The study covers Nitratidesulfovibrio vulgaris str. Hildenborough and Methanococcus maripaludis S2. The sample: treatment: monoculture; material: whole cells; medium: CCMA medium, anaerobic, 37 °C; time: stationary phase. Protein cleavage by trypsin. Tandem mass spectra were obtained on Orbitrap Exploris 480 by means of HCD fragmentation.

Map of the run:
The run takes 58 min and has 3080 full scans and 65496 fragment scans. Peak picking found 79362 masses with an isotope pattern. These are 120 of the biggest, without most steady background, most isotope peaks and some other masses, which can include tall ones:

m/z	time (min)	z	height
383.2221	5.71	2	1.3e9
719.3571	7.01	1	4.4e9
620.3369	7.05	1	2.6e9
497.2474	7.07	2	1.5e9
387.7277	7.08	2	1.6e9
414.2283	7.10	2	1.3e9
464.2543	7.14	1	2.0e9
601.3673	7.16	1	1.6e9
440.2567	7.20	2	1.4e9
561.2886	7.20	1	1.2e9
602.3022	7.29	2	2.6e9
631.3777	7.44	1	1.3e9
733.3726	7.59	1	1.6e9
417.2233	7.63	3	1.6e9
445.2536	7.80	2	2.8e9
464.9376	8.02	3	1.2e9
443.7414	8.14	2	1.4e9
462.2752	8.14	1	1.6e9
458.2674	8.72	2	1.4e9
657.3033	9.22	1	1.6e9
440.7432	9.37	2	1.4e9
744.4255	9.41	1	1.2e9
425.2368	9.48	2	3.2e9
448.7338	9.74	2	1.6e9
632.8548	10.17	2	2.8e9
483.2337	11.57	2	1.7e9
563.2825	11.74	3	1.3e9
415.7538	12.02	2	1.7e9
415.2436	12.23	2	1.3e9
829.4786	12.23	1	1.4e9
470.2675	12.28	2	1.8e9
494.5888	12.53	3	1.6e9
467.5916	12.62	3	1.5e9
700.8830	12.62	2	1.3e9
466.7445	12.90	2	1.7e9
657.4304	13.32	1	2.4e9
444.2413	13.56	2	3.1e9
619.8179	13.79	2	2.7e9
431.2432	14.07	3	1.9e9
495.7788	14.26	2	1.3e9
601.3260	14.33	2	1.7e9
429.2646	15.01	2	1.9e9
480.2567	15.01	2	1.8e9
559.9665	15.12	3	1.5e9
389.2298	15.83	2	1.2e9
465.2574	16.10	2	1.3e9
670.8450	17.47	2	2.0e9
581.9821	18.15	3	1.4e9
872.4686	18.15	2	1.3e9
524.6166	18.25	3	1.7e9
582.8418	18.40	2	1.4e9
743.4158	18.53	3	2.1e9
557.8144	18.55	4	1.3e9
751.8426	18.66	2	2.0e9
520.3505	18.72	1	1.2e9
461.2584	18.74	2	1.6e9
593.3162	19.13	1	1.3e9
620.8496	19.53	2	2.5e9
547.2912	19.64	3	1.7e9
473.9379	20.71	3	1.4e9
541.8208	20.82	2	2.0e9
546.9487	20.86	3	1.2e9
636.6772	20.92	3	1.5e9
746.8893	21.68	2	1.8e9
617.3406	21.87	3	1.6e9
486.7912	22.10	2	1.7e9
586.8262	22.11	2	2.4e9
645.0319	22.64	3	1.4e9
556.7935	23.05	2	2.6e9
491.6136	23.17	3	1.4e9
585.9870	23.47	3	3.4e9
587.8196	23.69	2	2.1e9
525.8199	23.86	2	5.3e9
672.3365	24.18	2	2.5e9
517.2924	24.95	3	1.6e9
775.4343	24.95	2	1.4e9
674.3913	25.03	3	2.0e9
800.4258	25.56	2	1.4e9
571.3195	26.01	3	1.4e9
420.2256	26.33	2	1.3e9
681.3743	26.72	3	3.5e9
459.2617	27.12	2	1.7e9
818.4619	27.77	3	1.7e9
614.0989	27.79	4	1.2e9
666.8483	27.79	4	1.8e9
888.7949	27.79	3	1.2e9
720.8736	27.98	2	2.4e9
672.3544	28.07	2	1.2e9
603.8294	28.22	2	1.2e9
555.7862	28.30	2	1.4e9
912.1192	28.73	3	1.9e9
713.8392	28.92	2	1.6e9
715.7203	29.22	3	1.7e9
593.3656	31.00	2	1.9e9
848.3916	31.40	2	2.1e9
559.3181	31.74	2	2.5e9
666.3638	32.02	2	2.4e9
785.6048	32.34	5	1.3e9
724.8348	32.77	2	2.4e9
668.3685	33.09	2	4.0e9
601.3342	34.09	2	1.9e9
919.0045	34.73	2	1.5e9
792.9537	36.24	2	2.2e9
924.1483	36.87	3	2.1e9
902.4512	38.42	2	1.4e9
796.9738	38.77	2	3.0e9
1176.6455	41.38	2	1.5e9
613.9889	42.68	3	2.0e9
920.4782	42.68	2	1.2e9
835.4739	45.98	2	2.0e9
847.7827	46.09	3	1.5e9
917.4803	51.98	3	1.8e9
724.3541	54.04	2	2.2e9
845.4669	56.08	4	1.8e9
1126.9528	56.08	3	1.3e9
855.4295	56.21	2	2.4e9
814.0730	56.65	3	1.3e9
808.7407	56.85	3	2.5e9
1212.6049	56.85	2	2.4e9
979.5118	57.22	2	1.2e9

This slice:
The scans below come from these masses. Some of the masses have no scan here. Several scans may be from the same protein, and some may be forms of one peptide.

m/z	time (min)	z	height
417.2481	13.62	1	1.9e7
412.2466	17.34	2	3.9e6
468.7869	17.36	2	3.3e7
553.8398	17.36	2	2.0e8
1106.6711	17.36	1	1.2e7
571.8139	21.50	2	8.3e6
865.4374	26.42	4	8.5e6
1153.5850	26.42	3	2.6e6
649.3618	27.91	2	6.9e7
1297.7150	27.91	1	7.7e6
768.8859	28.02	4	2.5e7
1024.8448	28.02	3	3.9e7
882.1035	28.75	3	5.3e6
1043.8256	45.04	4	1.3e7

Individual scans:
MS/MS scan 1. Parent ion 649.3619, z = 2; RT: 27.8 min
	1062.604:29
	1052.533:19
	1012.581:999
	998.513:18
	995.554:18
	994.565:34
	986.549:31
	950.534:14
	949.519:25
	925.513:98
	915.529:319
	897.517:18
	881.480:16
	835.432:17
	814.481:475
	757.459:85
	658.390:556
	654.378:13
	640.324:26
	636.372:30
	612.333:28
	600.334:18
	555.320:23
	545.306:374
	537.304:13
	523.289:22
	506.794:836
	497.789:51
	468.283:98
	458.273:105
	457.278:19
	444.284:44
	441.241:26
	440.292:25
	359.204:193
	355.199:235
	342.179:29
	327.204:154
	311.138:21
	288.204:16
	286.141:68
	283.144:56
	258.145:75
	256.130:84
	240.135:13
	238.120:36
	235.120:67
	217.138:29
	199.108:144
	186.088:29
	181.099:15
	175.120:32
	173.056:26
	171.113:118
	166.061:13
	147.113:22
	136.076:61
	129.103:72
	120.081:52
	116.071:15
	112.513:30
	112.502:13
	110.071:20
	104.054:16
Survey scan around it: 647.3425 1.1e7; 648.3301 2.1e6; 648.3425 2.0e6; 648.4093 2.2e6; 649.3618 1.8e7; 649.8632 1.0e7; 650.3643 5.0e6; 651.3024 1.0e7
Proposed sequence: DGIPTGVISVPSR
Reliability: very strong
Fragment annotation:
171.113	int GI
173.056	b2
175.120	y1
181.099	int PT-H2O
199.108	int PT
238.120	int PTG-H2O
256.130	int PTG
258.145	a3
286.141	b3
342.179	y3-NH3
355.199	int PTGV
359.204	y3
458.273	y4
468.283	int PTGVI
497.789	y10-H2O++
506.794	y10++
545.306	y5
658.390	y6
757.459	y7
814.481	y8
897.517	y9-H2O
915.529	y9
994.565	y10-H2O
995.554	y10-NH3
1012.581	y10

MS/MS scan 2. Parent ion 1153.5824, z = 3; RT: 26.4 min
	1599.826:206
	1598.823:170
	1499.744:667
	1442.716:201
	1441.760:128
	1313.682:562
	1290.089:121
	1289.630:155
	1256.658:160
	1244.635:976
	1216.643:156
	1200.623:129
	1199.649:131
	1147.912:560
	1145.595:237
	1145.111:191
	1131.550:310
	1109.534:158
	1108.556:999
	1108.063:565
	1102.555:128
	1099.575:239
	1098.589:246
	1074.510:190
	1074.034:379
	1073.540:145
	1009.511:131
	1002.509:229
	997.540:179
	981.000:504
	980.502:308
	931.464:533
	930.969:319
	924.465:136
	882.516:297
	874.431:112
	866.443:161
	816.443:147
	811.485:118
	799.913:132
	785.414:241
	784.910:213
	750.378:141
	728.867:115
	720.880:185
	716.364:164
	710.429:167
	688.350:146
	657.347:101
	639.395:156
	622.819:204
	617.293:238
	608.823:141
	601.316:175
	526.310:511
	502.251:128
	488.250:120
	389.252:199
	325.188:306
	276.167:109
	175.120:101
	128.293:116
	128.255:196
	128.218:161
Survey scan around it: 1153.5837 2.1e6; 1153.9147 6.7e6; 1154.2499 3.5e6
Proposed sequence: MVRDVSKADEIPVQYEVGEGGTTDATAIHLTR
Reliability: very strong
Fragment annotation:
175.120	y1
276.167	y2
325.188	int PVQ
389.252	y3
488.250	int PVQY
502.251	b4
526.310	y4
601.316	b5
617.293	int PVQYE
622.819	b11++
639.395	y5
657.347	y13++
688.350	b6
710.429	y6
716.364	int PVQYEV
720.880	b13++
750.378	y15++
784.910	b14++
785.414	b14++ isotope
799.913	y16++
811.485	y7
816.443	b7
866.443	b15++
882.516	y8
930.969	b16++
931.464	b16++ isotope
980.502	b17++
981.000	b17++ isotope
997.540	y9
1002.509	b9
1073.540	b19++
1098.589	y10
1108.063	y21++
1108.556	y21++ isotope
1131.550	b10
1147.912	parent-NH3+++
1199.649	y11
1216.643	a11
1244.635	b11
1256.658	y12
1313.682	y13
1442.716	y14
1499.744	y15
1598.823	y16
1599.826	y16 isotope

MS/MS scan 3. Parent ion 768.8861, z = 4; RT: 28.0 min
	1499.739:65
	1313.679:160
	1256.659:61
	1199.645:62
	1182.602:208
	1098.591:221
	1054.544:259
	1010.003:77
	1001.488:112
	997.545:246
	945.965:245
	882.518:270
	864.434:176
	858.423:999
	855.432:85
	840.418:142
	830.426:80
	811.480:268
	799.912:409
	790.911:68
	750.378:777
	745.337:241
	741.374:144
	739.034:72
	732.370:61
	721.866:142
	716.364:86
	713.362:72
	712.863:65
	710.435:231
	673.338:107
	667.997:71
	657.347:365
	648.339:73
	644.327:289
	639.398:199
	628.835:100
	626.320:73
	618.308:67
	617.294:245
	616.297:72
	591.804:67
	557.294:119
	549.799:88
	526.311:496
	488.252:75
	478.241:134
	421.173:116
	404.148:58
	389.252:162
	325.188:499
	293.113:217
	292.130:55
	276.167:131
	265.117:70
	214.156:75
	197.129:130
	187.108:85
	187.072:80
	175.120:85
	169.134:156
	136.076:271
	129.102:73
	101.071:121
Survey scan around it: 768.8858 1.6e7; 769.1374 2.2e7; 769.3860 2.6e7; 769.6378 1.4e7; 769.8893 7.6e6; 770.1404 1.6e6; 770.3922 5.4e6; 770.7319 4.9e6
Relative to scan 2, the neutral mass is about 386.21 Da lighter. The peaks in common include scan 2's y10, y11, y12, y13, y13++, y15, y15++ and y16++. Shifted by that mass, divided by the ion's charge: scan 2's b9 to 616.297 (b6 here), b10 to 745.337 (b7 here), b11 to 858.423 (b8 here), b14++ to 591.804 (b11++ here), b15++ to 673.338 (b12++ here).
Proposed sequence: DVSKADEIPVQYEVGEGGTTDATAIHLTR
Reliability: very strong
Fragment annotation:
101.071	imm(Q)
136.076	imm(Y)
169.134	int PV-CO
175.120	y1
187.072	int AD
187.108	a2
197.129	int PV
265.117	int YE-CO
276.167	y2
292.130	int QY
293.113	int YE
325.188	int PVQ
389.252	y3
421.173	int QYE
478.241	b9++
488.252	int PVQY
526.311	y4
549.799	y10++
591.804	b11++
616.297	b6
617.294	int PVQYE
628.835	y12++
639.398	y5
648.339	y13-H2O++
657.347	y13++
673.338	b12++
710.435	y6
712.863	y14-H2O++
713.362	y14-H2O++ isotope
716.364	int PVQYEV
721.866	y14++
739.034	y21+++
741.374	y15-H2O++
745.337	b7
750.378	y15++
790.911	y16-H2O++
799.912	y16++
811.480	y7
830.426	a8
840.418	b8-H2O
855.432	y17-H2O++
858.423	b8
864.434	y17++
882.518	y8
945.965	y18++
997.545	y9
1001.488	y19-NH3++
1010.003	y19++
1054.544	b10
1098.591	y10
1182.602	b11
1199.645	y11
1256.659	y12
1313.679	y13
1499.739	y15

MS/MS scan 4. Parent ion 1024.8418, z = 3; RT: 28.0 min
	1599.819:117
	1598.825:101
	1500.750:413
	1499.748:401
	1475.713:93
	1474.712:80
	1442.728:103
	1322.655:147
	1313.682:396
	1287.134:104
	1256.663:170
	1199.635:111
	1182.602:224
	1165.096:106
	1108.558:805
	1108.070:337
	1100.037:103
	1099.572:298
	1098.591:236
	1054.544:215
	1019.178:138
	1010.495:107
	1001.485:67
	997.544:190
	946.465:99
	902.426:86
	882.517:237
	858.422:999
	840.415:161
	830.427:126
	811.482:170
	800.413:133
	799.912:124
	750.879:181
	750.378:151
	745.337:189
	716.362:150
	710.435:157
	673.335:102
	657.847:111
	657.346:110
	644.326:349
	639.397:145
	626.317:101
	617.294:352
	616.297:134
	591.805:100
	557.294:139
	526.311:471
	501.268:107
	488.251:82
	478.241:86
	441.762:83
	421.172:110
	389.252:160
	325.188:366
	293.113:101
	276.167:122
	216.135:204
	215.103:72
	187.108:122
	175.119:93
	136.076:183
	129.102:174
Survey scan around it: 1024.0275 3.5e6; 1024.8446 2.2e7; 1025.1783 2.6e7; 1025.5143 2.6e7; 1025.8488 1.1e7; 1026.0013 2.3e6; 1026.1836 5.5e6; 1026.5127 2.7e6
The same neutral mass as scan 3, at another charge and at about the same time. Recurring here: that scan's y10, y11, y12, y13, y13++, y15, y15++ and y16++.
Proposed sequence: DVSKADEIPVQYEVGEGGTTDATAIHLTR
Reliability: very strong
Fragment annotation:
136.076	imm(Y)
175.119	y1
187.108	a2
215.103	b2
216.135	int SK
276.167	y2
293.113	int YE
325.188	int PVQ
389.252	y3
421.172	int QYE
441.762	y8++
478.241	b9++
488.251	int PVQY
501.268	b5
526.311	y4
591.805	b11++
616.297	b6
617.294	int PVQYE
639.397	y5
657.346	y13++
657.847	y13++ isotope
673.335	b12++
710.435	y6
716.362	int PVQYEV
745.337	b7
750.378	y15++
750.879	y15++ isotope
799.912	y16++
800.413	y16++ isotope
811.482	y7
830.427	a8
840.415	b8-H2O
858.422	b8
882.517	y8
997.544	y9
1001.485	y19-NH3++
1019.178	parent-NH3+++
1054.544	b10
1098.591	y10
1182.602	b11
1199.635	y11
1256.663	y12
1313.682	y13
1442.728	y14
1474.712	b13
1475.713	b13 isotope
1499.748	y15
1500.750	y15 isotope
1598.825	y16
1599.819	y16 isotope

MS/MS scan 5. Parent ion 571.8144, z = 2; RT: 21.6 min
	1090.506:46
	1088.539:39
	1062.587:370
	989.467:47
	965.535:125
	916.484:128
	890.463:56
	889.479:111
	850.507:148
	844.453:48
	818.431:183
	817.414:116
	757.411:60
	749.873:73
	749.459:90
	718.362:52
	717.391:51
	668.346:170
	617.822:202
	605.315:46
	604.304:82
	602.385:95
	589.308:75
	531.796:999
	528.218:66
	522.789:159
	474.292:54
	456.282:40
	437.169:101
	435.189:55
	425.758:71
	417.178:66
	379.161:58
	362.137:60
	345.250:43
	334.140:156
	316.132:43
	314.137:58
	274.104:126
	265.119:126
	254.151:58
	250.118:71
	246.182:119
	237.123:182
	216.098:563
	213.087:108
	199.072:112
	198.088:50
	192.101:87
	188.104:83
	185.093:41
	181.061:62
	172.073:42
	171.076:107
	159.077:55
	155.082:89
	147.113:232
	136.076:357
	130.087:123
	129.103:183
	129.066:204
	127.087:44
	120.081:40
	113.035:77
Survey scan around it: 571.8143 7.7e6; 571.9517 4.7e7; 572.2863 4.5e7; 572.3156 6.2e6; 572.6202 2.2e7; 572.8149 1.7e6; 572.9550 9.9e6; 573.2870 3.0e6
Proposed sequence: GPVATIVDASGR
Reliability: strong
Fragment annotation:
127.087	a2
155.082	b2
254.151	b3
604.304	y6
717.391	y7
818.431	y8
889.479	y9

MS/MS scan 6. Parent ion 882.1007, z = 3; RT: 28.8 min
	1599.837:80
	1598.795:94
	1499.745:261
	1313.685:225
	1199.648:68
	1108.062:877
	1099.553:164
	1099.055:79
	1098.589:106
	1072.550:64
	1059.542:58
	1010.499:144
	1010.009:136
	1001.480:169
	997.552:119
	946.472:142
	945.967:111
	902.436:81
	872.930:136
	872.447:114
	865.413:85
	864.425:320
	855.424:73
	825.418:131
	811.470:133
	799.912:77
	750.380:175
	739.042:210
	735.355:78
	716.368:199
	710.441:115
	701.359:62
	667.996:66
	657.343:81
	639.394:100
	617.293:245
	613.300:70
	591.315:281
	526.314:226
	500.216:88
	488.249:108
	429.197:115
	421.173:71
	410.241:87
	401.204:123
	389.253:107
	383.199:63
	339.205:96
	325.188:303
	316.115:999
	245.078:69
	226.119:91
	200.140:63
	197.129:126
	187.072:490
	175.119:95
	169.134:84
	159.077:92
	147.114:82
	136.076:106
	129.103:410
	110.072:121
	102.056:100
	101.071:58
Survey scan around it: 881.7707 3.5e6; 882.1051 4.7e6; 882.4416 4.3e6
Proposed sequence: ADEIPVQYEVGEGGTTDATAIHLTR picked at isotope +1
Reliability: very strong
Fragment annotation:
101.071	imm(Q)
102.056	imm(E)
110.072	imm(H)
136.076	imm(Y)
159.077	a2
169.134	int PV-CO
175.119	y1
187.072	b2
197.129	int PV
245.078	int DE
316.115	b3
325.188	int PVQ
389.253	y3
401.204	a4
421.173	int QYE
429.197	b4
488.249	int PVQY
526.314	y4
591.315	y11-H2O++
617.293	int PVQYE
639.394	y5
657.343	y13++
710.441	y6
716.368	int PVQYEV
735.355	b7-H2O
750.380	y15++
799.912	y16++
811.470	y7
855.424	y17-H2O++
864.425	y17++
945.967	y18++
946.472	y18++ isotope
997.552	y9
1001.480	y19-NH3++
1010.009	y19++
1059.542	y20++
1098.589	y10
1099.055	y21-H2O++
1099.553	y21-NH3++
1108.062	y21++
1199.648	y11
1313.685	y13
1499.745	y15
1598.795	y16

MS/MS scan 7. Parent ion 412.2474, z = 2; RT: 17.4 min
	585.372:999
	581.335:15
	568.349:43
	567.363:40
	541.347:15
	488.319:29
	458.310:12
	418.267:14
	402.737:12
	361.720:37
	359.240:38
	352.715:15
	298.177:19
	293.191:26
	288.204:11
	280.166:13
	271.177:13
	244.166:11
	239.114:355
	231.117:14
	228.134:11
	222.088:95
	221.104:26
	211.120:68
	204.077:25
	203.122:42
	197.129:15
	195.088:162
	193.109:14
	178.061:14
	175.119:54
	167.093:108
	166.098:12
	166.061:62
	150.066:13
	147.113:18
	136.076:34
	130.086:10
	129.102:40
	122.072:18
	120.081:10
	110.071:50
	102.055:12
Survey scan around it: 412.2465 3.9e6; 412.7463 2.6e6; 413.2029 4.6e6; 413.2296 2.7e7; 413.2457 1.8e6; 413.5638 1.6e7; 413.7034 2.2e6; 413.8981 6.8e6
Proposed sequence: THPTVLR
Reliability: very strong
Fragment annotation:
110.071	imm(H)
175.119	y1
211.120	a2
221.104	b2-H2O
239.114	b2
271.177	y2-NH3
280.166	int PTV-H2O
288.204	y2
293.191	y5++
298.177	int PTV
352.715	y6-H2O++
361.720	y6++
488.319	y4
567.363	y5-H2O
568.349	y5-NH3
585.372	y5

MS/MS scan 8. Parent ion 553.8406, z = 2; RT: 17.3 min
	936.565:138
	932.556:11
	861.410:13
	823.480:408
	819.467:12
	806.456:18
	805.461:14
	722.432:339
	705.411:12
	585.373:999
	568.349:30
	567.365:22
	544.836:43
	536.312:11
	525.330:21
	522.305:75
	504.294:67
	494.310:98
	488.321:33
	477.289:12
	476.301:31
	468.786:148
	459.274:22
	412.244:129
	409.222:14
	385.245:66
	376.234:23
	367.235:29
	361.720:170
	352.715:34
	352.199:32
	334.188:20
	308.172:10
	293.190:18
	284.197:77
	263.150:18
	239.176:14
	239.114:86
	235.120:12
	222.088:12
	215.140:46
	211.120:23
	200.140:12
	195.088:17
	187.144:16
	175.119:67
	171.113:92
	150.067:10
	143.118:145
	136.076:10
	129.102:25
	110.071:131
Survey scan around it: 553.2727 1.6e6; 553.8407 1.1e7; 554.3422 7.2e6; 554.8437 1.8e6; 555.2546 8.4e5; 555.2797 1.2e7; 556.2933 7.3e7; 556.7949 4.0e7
Compared with scan 7, this peptide measures about 283.19 Da heavier. The two peak together, so the shorter may have broken off the longer in the ion source. Recurring here: scan 7's y1, y4, y5, y5++ and y6++. Shifted by that mass: that scan's b2 to 522.305 (b5 here).
Proposed sequence: GIITHPTVLR
Reliability: very strong
Fragment annotation:
110.071	imm(H)
143.118	a2
171.113	b2
175.119	y1
187.144	int IT-CO
211.120	int TH-CO
215.140	int IT
235.120	int HP
239.114	int TH
284.197	b3
293.190	y5++
334.188	int ITH-H2O
352.199	int ITH
352.715	y6-H2O++
361.720	y6++
367.235	b4-H2O
385.245	b4
412.244	y7++
468.786	y8++
488.321	y4
494.310	a5
504.294	b5-H2O
522.305	b5
525.330	y9++
544.836	parent-H2O++
567.365	y5-H2O
568.349	y5-NH3
585.373	y5
705.411	y6-NH3
722.432	y6
806.456	y7-NH3
819.467	b8
823.480	y7
932.556	b9
936.565	y8

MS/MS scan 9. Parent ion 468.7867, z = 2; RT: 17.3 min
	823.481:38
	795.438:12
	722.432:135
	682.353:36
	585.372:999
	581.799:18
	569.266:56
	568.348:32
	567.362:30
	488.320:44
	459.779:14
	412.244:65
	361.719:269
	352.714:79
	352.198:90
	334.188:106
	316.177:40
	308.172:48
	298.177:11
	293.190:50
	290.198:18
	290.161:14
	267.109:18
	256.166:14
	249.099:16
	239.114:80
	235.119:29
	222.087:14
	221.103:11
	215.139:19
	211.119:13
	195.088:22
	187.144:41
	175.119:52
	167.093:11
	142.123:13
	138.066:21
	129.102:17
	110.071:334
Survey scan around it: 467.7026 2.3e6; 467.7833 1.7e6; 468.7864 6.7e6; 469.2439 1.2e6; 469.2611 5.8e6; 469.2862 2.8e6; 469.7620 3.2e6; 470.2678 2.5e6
Relative to scan 7, this peptide measures about 113.08 Da heavier. The two peak together, so the shorter may have broken off the longer in the ion source. Recurring here: that scan's y1, y4, y5, y5++ and y6++. Moved by the same mass: scan 7's b2 to 352.198 (b3 here).
Proposed sequence: ITHPTVLR
Reliability: very strong
Fragment annotation:
110.071	imm(H)
175.119	y1
187.144	a2
211.119	int TH-CO
215.139	b2
221.103	int TH-H2O
235.119	int HP
239.114	int TH
293.190	y5++
298.177	int PTV
334.188	b3-H2O
352.198	b3
352.714	y6-H2O++
361.719	y6++
412.244	y7++
459.779	parent-H2O++
488.320	y4
567.362	y5-H2O
568.348	y5-NH3
585.372	y5
722.432	y6
823.481	y7

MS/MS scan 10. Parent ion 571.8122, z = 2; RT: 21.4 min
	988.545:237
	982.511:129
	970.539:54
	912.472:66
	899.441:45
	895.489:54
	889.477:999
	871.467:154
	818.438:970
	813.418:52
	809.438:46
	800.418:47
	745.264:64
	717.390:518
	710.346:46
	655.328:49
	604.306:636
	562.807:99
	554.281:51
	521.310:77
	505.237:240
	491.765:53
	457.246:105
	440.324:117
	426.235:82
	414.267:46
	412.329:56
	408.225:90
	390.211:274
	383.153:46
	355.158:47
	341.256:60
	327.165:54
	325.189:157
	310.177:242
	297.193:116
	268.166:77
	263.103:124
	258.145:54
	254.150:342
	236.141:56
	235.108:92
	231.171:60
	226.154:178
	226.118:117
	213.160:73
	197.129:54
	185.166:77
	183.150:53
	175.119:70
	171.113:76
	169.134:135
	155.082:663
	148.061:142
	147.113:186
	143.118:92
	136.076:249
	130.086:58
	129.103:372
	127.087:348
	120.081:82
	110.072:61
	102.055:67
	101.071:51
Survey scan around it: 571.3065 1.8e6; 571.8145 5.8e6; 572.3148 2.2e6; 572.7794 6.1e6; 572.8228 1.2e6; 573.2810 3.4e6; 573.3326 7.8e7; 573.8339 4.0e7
The same precursor as scan 5 and at about the same time. Shared peaks include scan 5's b2, b3, y6, y7, y8 and y9.
Proposed sequence: GPVATIVDASGR
Reliability: very strong
Fragment annotation:
127.087	a2
143.118	int VA-CO
155.082	b2
169.134	int PV-CO
171.113	int VA
175.119	y1
185.166	int IV-CO
197.129	int PV
213.160	int IV
226.154	a3
236.141	b3-H2O
254.150	b3
268.166	int PVA
297.193	a4
325.189	b4
390.211	y4
408.225	b5-H2O
426.235	b5
505.237	y5
521.310	b6-H2O
562.807	parent-H2O++
604.306	y6
717.390	y7
818.438	y8
871.467	y9-H2O
889.477	y9
970.539	y10-H2O
988.545	y10

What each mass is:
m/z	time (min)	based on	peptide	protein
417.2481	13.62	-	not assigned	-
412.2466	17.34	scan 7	THPTVLR	Endoglucanase (Q6LY75)
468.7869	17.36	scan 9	ITHPTVLR	Endoglucanase (Q6LY75)
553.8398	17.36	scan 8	GIITHPTVLR	Endoglucanase (Q6LY75)
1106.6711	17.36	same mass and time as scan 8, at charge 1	GIITHPTVLR	Endoglucanase (Q6LY75)
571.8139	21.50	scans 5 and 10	GPVATIVDASGR	Endoglucanase (Q6LY75)
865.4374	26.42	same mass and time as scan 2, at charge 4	MVRDVSKADEIPVQYEVGEGGTTDATAIHLTR	Endoglucanase (Q6LY75)
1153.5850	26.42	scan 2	MVRDVSKADEIPVQYEVGEGGTTDATAIHLTR	Endoglucanase (Q6LY75)
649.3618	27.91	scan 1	DGIPTGVISVPSR	Endoglucanase (Q6LY75)
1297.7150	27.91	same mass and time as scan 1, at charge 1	DGIPTGVISVPSR	Endoglucanase (Q6LY75)
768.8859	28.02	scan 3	DVSKADEIPVQYEVGEGGTTDATAIHLTR	Endoglucanase (Q6LY75)
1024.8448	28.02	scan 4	DVSKADEIPVQYEVGEGGTTDATAIHLTR	Endoglucanase (Q6LY75)
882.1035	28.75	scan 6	ADEIPVQYEVGEGGTTDATAIHLTR picked at isotope +1	Endoglucanase (Q6LY75)
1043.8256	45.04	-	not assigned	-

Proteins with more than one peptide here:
- Scans 1, 2, 3, 4, 5, 6, 7, 8, 9 and 10: 8 peptides of Endoglucanase (MMP1116, Q6LY75). These scans cover residues 252-318 of its 350 residues.